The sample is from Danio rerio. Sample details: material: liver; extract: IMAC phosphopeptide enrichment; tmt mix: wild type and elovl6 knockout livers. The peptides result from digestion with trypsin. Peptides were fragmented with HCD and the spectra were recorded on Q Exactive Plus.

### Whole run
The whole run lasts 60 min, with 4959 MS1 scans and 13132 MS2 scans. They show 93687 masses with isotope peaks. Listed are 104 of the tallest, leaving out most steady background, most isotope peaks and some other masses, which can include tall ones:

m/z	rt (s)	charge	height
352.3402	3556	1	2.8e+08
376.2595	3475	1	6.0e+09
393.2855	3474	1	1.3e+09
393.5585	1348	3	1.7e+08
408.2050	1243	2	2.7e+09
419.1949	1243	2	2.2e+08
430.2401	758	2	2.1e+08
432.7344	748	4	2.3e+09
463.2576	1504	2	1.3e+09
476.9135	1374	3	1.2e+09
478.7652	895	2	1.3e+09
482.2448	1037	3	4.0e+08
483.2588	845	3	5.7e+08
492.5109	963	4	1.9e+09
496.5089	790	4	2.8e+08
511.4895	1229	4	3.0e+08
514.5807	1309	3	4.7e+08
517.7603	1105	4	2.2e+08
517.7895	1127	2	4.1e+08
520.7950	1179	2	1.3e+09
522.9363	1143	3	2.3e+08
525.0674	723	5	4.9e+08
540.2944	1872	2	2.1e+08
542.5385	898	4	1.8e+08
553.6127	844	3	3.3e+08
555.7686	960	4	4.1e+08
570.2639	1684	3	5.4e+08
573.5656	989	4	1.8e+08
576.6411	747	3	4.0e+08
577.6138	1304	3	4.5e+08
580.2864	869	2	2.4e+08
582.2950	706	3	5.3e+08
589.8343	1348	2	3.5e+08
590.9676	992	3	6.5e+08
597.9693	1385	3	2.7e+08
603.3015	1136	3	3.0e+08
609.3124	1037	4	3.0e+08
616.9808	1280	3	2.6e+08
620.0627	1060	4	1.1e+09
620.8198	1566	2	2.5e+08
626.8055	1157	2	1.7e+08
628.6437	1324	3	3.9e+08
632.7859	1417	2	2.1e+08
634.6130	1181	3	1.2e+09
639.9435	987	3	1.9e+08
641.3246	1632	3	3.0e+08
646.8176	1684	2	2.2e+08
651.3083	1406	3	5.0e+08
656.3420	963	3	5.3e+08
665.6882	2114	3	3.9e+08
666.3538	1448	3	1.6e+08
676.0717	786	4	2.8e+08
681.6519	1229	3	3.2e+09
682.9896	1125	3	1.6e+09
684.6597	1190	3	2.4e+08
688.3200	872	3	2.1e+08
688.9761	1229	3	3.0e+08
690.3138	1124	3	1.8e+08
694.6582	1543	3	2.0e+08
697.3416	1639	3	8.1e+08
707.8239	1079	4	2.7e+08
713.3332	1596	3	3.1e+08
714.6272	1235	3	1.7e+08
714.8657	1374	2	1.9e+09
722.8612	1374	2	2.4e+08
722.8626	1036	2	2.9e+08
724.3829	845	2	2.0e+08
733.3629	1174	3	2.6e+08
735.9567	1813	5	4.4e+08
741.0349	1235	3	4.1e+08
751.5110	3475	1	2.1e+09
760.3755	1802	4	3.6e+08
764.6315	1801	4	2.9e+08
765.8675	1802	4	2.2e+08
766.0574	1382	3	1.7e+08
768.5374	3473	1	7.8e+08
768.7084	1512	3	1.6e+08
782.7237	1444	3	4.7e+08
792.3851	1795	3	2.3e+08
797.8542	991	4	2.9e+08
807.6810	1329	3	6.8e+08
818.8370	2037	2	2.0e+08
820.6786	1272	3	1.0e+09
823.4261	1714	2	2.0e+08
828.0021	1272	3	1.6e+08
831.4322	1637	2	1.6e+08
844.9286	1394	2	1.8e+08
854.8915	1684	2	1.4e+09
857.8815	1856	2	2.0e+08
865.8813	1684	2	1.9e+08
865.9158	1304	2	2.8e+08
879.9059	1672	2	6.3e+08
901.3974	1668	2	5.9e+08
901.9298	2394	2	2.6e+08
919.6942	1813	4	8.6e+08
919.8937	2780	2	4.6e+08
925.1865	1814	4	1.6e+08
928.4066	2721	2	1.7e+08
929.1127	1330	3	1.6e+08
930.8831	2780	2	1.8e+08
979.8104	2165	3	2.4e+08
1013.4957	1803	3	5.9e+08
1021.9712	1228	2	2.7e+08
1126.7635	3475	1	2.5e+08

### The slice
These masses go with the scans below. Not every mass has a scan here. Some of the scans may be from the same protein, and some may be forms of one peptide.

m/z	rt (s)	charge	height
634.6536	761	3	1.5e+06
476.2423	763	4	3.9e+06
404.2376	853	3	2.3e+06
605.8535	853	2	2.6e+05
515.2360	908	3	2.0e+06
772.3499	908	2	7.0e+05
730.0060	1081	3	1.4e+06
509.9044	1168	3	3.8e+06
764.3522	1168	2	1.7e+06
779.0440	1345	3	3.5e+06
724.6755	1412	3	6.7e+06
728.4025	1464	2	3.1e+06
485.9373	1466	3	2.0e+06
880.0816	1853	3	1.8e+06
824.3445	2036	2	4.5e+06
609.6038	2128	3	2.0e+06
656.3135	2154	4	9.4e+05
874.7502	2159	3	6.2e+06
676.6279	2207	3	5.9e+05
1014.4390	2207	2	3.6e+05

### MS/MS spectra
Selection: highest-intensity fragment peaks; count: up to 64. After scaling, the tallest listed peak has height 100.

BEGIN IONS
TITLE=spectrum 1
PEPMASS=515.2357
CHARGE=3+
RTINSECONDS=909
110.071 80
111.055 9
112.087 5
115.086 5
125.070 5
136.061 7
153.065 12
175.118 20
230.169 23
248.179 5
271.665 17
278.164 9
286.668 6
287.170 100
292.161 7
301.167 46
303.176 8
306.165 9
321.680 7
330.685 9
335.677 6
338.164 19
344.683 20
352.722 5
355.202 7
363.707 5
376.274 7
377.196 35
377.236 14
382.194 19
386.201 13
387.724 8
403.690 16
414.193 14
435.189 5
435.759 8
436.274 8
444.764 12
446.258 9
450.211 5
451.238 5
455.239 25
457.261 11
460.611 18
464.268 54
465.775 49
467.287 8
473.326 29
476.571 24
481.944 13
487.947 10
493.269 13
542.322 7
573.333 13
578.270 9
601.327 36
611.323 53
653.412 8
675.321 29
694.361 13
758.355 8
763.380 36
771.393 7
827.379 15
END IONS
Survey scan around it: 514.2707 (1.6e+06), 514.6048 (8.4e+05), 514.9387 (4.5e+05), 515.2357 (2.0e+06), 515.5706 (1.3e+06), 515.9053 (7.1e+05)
Labelled peaks:
y1: 175.118
y2: 303.176
y3: 450.211
y4: 578.270
y5: 675.321
y5^2: 338.164
b1: 377.236
b2: 464.268
b3: 601.327
b3^2: 301.167
b4^2: 344.683
b5^2: 435.189
y5-CH4SO: 611.323
y5-CH4SO^2: 306.165
y6-H3PO4: 758.355
b2-H2O: 446.258
b3-H2O^2: 292.161
b4-H2O^2: 335.677
b5-H3PO4: 771.393
b5-H3PO4^2: 386.201
a2: 436.274
a3: 573.333
Imm-H: 110.071
Imm-R-NH3: 112.087
intact tag: 230.169
Putative IDs:
1. (tmt)-FSHST(ph)PQM(ox)QR - 90%
2. (tmt)-FSHS(ph)TPQM(ox)QR - 10%
The fragments leave the site open.

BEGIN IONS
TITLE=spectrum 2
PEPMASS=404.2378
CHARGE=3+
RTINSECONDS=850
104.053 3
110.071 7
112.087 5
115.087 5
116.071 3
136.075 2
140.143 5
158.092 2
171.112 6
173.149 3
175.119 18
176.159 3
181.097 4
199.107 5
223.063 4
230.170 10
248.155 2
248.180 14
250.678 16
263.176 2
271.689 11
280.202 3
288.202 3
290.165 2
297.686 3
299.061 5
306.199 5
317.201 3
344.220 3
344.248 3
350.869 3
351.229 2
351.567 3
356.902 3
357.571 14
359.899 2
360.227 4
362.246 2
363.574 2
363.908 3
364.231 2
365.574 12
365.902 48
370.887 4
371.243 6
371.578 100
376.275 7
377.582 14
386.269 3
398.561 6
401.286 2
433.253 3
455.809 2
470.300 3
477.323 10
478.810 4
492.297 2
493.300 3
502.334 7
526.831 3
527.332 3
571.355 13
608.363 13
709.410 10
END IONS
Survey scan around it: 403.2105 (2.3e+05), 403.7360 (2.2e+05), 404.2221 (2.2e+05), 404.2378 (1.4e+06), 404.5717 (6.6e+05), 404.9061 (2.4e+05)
Labelled peaks:
y1: 175.119
y2: 288.202
y3: 401.286
y4: 502.334
b1: 386.269
b2^2: 271.689
y1-NH3: 158.092
y5-H3PO4: 571.355
y6-H3PO4^2: 364.231
b2-NH3^2: 263.176
b3-H3PO4^2: 306.199
precursor-H3PO4^3: 371.578
precursor-NH3^3: 398.561
Imm-R-NH3: 112.087
intact tag: 230.170
Putative IDs:
1. (tmt)-RRS(ph)TLLR - 90%

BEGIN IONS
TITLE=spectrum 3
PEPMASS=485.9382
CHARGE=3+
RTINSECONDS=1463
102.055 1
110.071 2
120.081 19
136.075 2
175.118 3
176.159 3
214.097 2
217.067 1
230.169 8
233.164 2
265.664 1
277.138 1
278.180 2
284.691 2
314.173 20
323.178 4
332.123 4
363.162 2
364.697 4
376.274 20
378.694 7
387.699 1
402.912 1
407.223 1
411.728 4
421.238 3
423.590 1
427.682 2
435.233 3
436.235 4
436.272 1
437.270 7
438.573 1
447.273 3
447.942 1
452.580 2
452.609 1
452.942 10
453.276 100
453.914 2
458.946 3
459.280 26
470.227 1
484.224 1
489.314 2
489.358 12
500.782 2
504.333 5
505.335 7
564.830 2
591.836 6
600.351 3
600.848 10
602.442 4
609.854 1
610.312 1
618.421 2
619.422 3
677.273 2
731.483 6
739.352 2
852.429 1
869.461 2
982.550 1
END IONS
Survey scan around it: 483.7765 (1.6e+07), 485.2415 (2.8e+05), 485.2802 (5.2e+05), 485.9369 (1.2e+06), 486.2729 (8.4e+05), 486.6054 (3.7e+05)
Labelled peaks:
y1: 376.274
y2: 489.358
y3: 602.442
y4: 731.483
b2^2: 277.138
b4^2: 363.162
b5^2: 427.682
b6^2: 484.224
b4-H3PO4^2: 314.173
b5-H3PO4^2: 378.694
b6-H3PO4: 869.461
b6-H3PO4^2: 435.233
b7-H3PO4: 982.550
precursor-H3PO4^3: 453.276
Imm-E: 102.055
intact tag: 230.169
Putative IDs:
1. (tmt)-S(ph)RGDEIIK(tmt) - 99%

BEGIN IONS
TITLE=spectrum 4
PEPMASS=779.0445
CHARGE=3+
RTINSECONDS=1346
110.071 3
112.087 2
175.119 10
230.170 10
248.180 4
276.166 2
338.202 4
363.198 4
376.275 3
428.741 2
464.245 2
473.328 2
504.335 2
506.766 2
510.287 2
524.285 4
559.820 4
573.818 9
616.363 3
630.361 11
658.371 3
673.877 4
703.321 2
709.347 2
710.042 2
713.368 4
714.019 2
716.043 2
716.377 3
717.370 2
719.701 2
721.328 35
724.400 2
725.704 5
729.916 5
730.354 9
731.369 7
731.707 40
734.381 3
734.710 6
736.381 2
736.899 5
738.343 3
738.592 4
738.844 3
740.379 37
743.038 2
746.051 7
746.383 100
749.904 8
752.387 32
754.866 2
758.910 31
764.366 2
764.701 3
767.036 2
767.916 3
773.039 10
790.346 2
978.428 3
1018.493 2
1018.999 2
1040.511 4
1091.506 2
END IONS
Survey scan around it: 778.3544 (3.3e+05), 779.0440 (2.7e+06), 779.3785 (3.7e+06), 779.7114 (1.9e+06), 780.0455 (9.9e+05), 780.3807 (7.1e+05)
Labelled peaks:
y1: 175.119
y2: 276.166
y3: 363.198
y4: 464.245
y6: 721.328
b4^2: 338.202
b8^2: 524.285
b9^2: 573.818
b10^2: 630.361
b11^2: 673.877
b12^2: 724.400
y6-H2O: 703.321
y7-H3PO4: 790.346
y9-H3PO4: 978.428
y10-H3PO4: 1091.506
b4-NH3: 658.371
b6-NH3^2: 428.741
b13-H3PO4^2: 758.910
precursor-H3PO4^3: 746.383
precursor-H2O^3: 773.039
Imm-R-NH3: 112.087
intact tag: 230.170
Putative IDs:
1. (tmt)-TSTRPTSSVISTS(ph)PC(cam)TSTR - 99%

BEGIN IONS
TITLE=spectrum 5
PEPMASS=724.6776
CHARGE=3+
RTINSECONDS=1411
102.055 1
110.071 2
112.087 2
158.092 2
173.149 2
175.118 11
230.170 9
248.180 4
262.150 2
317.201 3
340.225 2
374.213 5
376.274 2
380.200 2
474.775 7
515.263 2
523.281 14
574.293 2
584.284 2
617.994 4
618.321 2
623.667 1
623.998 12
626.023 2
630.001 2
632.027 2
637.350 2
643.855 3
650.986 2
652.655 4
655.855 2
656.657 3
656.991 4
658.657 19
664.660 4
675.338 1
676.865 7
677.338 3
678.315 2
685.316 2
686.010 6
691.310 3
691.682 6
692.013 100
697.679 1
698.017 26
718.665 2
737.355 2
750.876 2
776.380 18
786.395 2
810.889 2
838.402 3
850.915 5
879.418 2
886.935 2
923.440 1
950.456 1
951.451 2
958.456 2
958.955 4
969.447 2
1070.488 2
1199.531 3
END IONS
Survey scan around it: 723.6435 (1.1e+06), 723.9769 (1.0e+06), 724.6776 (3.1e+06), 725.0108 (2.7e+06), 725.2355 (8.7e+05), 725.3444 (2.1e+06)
Labelled peaks:
y1: 175.118
y3: 374.213
y5: 574.293
y6: 737.355
y7: 838.402
y8: 969.447
y9: 1070.488
y10: 1199.531
y11^2: 678.315
y13^2: 776.380
b1: 317.201
y1-NH3: 158.092
y14-H3PO4^2: 810.889
y15-H3PO4^2: 879.418
b3-H3PO4: 523.281
b11-H3PO4^2: 750.876
b12-H3PO4^2: 786.395
b13-H3PO4^2: 850.915
b15-H3PO4^2: 950.456
precursor-H3PO4^3: 692.013
precursor-H2O^3: 718.665
Imm-E: 102.055
Imm-H: 110.071
Imm-R-NH3: 112.087
intact tag: 230.170
Putative IDs:
1. (tmt)-SHS(ph)PVRETMTYAEAQR - 99%

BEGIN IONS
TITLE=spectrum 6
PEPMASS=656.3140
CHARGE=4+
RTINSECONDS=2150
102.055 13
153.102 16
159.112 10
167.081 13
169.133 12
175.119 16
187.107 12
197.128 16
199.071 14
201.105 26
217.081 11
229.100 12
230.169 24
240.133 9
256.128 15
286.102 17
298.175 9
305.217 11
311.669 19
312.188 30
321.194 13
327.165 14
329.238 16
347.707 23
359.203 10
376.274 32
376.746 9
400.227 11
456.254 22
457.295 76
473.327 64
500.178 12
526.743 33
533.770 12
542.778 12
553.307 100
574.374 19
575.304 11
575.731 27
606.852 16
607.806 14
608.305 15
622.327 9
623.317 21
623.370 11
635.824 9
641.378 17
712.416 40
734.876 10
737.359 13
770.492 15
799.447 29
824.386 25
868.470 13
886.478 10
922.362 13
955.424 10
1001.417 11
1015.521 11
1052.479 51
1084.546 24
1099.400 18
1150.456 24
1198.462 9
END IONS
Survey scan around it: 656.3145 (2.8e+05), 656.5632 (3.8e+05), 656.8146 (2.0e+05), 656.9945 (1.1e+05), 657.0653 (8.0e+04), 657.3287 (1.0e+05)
Labelled peaks:
y1: 175.119
y3: 359.203
y4: 456.254
y5: 553.307
y8: 922.362
y10: 1150.456
y10^2: 575.731
b1: 329.238
b2: 457.295
b4: 641.378
b5: 712.416
b6: 799.447
b7: 886.478
b8: 1015.521
y6-H3PO4: 622.327
y6-H3PO4^2: 311.669
y7-H3PO4: 737.359
y8-H3PO4: 824.386
y9-H3PO4: 955.424
y10-H3PO4: 1052.479
y10-H3PO4^2: 526.743
b4-H2O: 623.370
b7-H2O: 868.470
b9-H2O: 1084.546
internal SV-CO: 159.112
internal SV: 187.107
internal SE-H2O: 199.071
internal PM-CO: 201.105
internal SE: 217.081
internal PM: 229.100
internal PSA: 256.128
Imm-E: 102.055
intact tag: 230.169
Putative IDs:
1. (tmt)-VQPSASSESVSALPMSDS(ph)PPPSR - 99%

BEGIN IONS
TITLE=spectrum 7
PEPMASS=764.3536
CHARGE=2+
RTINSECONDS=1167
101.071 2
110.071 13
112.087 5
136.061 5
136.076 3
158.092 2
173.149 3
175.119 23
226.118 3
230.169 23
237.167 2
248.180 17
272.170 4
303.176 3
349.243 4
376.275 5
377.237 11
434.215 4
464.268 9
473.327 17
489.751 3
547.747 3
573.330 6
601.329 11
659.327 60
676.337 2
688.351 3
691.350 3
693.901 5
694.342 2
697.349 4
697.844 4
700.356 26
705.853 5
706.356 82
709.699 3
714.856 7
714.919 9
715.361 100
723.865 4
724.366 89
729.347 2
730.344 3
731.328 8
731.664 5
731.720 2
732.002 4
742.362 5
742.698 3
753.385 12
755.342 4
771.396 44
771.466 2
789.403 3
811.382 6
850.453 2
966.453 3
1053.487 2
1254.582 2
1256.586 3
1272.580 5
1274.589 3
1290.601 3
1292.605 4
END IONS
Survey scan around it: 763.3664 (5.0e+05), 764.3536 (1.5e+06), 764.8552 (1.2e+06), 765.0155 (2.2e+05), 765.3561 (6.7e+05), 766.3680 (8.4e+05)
Relative to scan 1, the neutral mass is about 15.99 Da lighter. The peaks in common include scan 1's b1, b2, b3, y1 and y2. Shifted by that mass: scan 1's y3 to 434.215, y5 to 659.327.
Labelled peaks:
y1: 175.119
y2: 303.176
y3: 434.215
y5: 659.327
b1: 377.237
b2: 464.268
b3: 601.329
b7^2: 547.747
y1-NH3: 158.092
y6-H3PO4: 742.362
y8-H3PO4: 966.453
y9-H3PO4: 1053.487
b5-H3PO4: 771.396
a1: 349.243
a3: 573.330
precursor-H3PO4^2: 715.361
precursor-H2O^2: 755.342
internal PQ: 226.118
Imm-Q: 101.071
Imm-H: 110.071
Imm-R-NH3: 112.087
intact tag: 230.169
Putative IDs:
1. (tmt)-FSHST(ph)PQMQR - 99%

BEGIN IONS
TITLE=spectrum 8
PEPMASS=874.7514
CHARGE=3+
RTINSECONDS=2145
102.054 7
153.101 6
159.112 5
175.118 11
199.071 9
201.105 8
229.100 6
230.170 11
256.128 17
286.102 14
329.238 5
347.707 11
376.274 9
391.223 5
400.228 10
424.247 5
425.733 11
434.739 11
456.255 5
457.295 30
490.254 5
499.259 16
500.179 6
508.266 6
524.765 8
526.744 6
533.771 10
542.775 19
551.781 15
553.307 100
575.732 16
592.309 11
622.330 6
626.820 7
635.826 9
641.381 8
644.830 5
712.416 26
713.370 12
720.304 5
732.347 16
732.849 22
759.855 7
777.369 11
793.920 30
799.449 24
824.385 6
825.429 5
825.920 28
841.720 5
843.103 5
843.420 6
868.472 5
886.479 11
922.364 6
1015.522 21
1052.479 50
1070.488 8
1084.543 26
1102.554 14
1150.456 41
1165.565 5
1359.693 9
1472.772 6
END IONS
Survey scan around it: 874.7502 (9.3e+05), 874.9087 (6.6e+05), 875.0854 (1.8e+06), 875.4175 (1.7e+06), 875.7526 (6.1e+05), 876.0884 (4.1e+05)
Same neutral mass as scan 6, at another charge and at about the same time. The peaks in common include scan 6's b7, b8, y1, y4, y5, y8, y10 and y10^2.
Labelled peaks:
y1: 175.118
y4: 456.255
y5: 553.307
y6: 720.304
y8: 922.364
y10: 1150.456
y10^2: 575.732
b1: 329.238
b2: 457.295
b4: 641.381
b5: 712.416
b6: 799.449
b7: 886.479
b8: 1015.522
b9: 1102.554
b12: 1359.693
b13: 1472.772
y6-H3PO4: 622.330
y8-H3PO4: 824.385
y10-H3PO4: 1052.479
y10-H3PO4^2: 526.744
y11-H3PO4: 1165.565
b7-H2O: 868.472
b9-H2O: 1084.543
internal PM-CO: 201.105
internal PM: 229.100
internal PSA: 256.128
Imm-E: 102.054
intact tag: 230.170
Putative IDs:
1. (tmt)-VQPSASSESVSALPMSDS(ph)PPPSR - 99%

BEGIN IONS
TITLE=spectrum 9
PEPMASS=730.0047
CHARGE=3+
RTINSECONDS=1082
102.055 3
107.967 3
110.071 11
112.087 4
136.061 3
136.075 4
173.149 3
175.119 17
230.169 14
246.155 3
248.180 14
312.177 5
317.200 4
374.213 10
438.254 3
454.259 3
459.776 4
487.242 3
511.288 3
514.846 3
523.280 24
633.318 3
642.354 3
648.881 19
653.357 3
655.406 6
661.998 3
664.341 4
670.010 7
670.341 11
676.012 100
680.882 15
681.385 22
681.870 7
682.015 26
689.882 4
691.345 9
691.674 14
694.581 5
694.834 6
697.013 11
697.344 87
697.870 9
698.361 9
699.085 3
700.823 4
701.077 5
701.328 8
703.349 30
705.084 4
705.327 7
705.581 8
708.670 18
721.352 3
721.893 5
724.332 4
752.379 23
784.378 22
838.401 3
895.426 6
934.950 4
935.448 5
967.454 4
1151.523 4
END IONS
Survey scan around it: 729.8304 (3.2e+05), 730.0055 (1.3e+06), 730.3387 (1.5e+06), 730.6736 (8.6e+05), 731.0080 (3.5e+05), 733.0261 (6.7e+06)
Relative to scan 5, the neutral mass is about 15.98 Da heavier. The peaks in common include that scan's b1, y1, y3 and y7. Moved by the same mass, divided by the ion's charge: that scan's y13^2 to 784.378.
Labelled peaks:
y1: 175.119
y3: 374.213
y7: 838.401
y13^2: 784.378
b1: 317.200
b2: 454.259
b6^2: 487.242
y10-CH4SO: 1151.523
y13-CH4SO^2: 752.379
b3-H3PO4: 523.280
b6-H3PO4^2: 438.254
precursor-H3PO4^3: 697.344
precursor-CH4SO^3: 708.670
precursor-NH3^3: 724.332
Imm-E: 102.055
Imm-H: 110.071
Imm-R-NH3: 112.087
Imm-Y: 136.075
intact tag: 230.169
Putative IDs:
1. (tmt)-SHS(ph)PVRETM(ox)TYAEAQR - 90%

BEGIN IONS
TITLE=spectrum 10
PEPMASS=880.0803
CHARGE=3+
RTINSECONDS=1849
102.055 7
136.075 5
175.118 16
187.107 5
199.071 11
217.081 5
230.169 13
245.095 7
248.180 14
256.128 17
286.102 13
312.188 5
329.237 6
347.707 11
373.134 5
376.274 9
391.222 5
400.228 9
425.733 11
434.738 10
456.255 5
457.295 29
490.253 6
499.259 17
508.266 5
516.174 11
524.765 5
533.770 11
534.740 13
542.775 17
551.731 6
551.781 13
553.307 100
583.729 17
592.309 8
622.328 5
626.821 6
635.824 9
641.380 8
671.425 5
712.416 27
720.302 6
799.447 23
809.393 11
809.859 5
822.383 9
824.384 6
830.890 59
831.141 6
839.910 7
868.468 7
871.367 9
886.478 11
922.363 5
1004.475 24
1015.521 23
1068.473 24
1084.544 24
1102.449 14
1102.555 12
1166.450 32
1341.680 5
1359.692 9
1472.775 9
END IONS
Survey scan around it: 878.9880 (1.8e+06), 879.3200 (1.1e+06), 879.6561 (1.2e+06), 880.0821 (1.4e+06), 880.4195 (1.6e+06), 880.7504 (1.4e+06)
Against scan 8, the neutral mass is about 15.99 Da heavier. Shared peaks include scan 8's b9, b12, b13, y1, y4, y5, y6 and y8. Shifted by that mass, divided by the ion's charge: that scan's y10 to 1166.450, y10^2 to 583.729.
Labelled peaks:
y1: 175.118
y4: 456.255
y5: 553.307
y6: 720.302
y8: 922.363
y10: 1166.450
y10^2: 583.729
b1: 329.237
b2: 457.295
b4: 641.380
b5: 712.416
b6: 799.447
b7: 886.478
b8: 1015.521
b9: 1102.555
b12: 1359.692
b13: 1472.775
y6-H3PO4: 622.328
y8-H3PO4: 824.384
y10-H3PO4: 1068.473
y10-CH4SO: 1102.449
y10-H3PO4^2: 534.740
y10-CH4SO^2: 551.731
b7-H2O: 868.468
b9-H2O: 1084.544
b12-H2O: 1341.680
internal SV: 187.107
internal SE-H2O: 199.071
internal SE: 217.081
internal PM(ox): 245.095
internal PSA: 256.128
Imm-E: 102.055
intact tag: 230.169
Putative IDs:
1. (tmt)-VQPSASSESVSALPM(ox)SDS(ph)PPPSR - 99%

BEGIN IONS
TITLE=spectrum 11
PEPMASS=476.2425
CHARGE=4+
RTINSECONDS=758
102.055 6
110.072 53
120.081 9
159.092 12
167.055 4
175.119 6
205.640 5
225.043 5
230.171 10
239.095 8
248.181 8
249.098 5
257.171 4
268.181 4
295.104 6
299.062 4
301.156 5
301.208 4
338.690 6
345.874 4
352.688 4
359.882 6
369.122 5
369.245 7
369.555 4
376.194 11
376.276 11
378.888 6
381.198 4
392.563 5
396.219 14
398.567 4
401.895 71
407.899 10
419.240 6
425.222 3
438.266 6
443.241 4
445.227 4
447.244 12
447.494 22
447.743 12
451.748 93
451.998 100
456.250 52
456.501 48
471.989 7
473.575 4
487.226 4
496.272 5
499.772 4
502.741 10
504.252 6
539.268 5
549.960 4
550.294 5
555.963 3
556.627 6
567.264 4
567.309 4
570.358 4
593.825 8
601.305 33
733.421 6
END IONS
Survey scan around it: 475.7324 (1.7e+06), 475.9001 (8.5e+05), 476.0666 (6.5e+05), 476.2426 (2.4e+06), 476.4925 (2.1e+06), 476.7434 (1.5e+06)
Labelled peaks:
y1: 175.119
y4: 376.194
y5: 504.252
y6: 601.305
y6^2: 301.156
b7^3: 359.882
b8^3: 378.888
y5-NH3: 487.226
y11-H3PO4^2: 539.268
precursor-H3PO4^4: 451.748
precursor-NH3^4: 471.989
Imm-H: 110.072
Imm-F: 120.081
intact tag: 230.171
precursor-H3PO4^4 13C: 451.998
Putative IDs:
1. (tmt)-RPPFGHRGS(ph)PQGGSR - 99%

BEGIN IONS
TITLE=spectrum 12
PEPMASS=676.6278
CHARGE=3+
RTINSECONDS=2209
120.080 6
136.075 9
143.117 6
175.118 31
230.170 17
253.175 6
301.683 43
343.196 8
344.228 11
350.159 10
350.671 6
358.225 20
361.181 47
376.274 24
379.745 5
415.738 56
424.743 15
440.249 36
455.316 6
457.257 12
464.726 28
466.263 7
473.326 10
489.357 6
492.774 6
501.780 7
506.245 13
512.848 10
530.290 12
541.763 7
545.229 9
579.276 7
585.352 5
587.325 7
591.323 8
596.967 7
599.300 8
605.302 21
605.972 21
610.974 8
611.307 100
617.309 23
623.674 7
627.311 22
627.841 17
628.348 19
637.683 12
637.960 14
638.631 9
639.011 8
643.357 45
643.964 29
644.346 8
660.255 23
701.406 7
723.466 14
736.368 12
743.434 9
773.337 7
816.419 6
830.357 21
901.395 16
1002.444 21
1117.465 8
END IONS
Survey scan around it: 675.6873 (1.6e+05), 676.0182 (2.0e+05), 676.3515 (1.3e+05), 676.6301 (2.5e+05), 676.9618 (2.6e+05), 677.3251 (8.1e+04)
Labelled peaks:
y1: 175.118
y3: 361.181
b3^2: 350.671
b5^2: 464.726
b8^2: 579.276
y5-H3PO4: 545.229
y6-H3PO4: 660.255
y7-H3PO4: 773.337
y8-H3PO4: 830.357
y9-H3PO4: 901.395
y10-H3PO4: 1002.444
y11-H3PO4: 1117.465
b3-H3PO4^2: 301.683
b4-H3PO4^2: 358.225
b5-H3PO4^2: 415.738
b6-H3PO4^2: 466.263
b6-H2O^2: 506.245
b7-H3PO4^2: 501.780
b7-H2O^2: 541.763
b8-H3PO4^2: 530.290
b9-NH3^2: 627.311
b10-H3PO4^2: 644.346
precursor-H3PO4^3: 643.964
internal TAGI: 343.196
Imm-F: 120.080
intact tag: 230.170
Putative IDs:
1. (tmt)-RFS(ph)LDTAGIDS(ph)DGER - 99%

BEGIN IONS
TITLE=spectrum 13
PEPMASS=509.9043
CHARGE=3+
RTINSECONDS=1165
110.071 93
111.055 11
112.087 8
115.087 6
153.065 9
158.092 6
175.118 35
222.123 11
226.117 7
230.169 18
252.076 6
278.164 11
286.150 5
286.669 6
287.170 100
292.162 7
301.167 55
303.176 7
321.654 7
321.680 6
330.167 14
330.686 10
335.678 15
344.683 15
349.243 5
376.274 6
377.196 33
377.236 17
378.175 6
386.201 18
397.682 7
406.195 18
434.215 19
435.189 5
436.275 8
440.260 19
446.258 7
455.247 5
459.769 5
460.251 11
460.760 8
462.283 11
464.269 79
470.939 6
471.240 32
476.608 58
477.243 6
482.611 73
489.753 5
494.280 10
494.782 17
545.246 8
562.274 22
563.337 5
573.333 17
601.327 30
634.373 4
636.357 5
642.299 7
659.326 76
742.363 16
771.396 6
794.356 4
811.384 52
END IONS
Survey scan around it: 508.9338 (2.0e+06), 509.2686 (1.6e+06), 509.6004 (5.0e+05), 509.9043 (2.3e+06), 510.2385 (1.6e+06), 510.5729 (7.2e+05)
Same neutral mass as scan 7, at another charge and at about the same time. Recurring here: that scan's b1, b2, b3, y1, y2, y3 and y5.
Labelled peaks:
y1: 175.118
y2: 303.176
y3: 434.215
y4: 562.274
y5: 659.326
y5^2: 330.167
b1: 377.236
b2: 464.269
b3: 601.327
b3^2: 301.167
b4^2: 344.683
b5^2: 435.189
y1-NH3: 158.092
y2-NH3: 286.150
y4-NH3: 545.246
y5-NH3: 642.299
y5-NH3^2: 321.654
y6-H3PO4: 742.363
b2-H2O: 446.258
b3-H2O^2: 292.162
b4-H2O^2: 335.678
b5-H3PO4: 771.396
b5-H3PO4^2: 386.201
a1: 349.243
a2: 436.275
a3: 573.333
precursor-H3PO4^3: 477.243
internal PQ: 226.117
Imm-H: 110.071
Imm-R-NH3: 112.087
intact tag: 230.169
Putative IDs:
1. (tmt)-FSHST(ph)PQMQR - 90%
2. (tmt)-FSHS(ph)TPQMQR - 10%
The fragments leave the site open.

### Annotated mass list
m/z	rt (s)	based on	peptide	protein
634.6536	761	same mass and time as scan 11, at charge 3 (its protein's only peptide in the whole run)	(tmt)-RPPFGHRGS(ph)PQGGSR	larp4aa (rests on one peptide)
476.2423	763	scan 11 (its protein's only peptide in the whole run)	(tmt)-RPPFGHRGS(ph)PQGGSR	larp4aa (rests on one peptide)
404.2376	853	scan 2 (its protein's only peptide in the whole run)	(tmt)-RRS(ph)TLLR	abhd15b (rests on one peptide)
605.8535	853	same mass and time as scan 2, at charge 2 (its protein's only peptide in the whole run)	(tmt)-RRS(ph)TLLR	abhd15b (rests on one peptide)
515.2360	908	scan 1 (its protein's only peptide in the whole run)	(tmt)-FSHST(ph)PQM(ox)QR (site uncertain)	sytl4 (rests on one peptide)
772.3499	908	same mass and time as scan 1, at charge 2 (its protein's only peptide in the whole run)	(tmt)-FSHST(ph)PQM(ox)QR (site uncertain)	sytl4 (rests on one peptide)
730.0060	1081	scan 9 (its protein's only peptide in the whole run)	(tmt)-SHS(ph)PVRETM(ox)TYAEAQR	brpf1 (rests on one peptide)
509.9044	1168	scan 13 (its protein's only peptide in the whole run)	(tmt)-FSHST(ph)PQMQR (site uncertain)	sytl4 (rests on one peptide)
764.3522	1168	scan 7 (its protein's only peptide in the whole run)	(tmt)-FSHST(ph)PQMQR	sytl4 (rests on one peptide)
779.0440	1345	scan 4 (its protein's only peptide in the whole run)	(tmt)-TSTRPTSSVISTS(ph)PC(cam)TSTR	si:dkey-229b18.3 (rests on one peptide)
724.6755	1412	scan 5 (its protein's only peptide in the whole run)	(tmt)-SHS(ph)PVRETMTYAEAQR	brpf1 (rests on one peptide)
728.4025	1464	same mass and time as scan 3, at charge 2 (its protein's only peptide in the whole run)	(tmt)-S(ph)RGDEIIK(tmt)	grk5l (rests on one peptide)
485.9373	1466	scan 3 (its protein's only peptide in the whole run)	(tmt)-S(ph)RGDEIIK(tmt)	grk5l (rests on one peptide)
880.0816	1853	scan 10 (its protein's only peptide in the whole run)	(tmt)-VQPSASSESVSALPM(ox)SDS(ph)PPPSR	nktr (rests on one peptide)
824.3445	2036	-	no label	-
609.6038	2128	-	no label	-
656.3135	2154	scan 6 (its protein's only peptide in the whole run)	(tmt)-VQPSASSESVSALPMSDS(ph)PPPSR	nktr (rests on one peptide)
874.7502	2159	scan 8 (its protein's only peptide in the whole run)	(tmt)-VQPSASSESVSALPMSDS(ph)PPPSR	nktr (rests on one peptide)
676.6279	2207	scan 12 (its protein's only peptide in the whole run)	(tmt)-RFS(ph)LDTAGIDS(ph)DGER	arhgef18b (rests on one peptide)
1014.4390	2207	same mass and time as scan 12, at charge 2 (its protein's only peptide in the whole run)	(tmt)-RFS(ph)LDTAGIDS(ph)DGER	arhgef18b (rests on one peptide)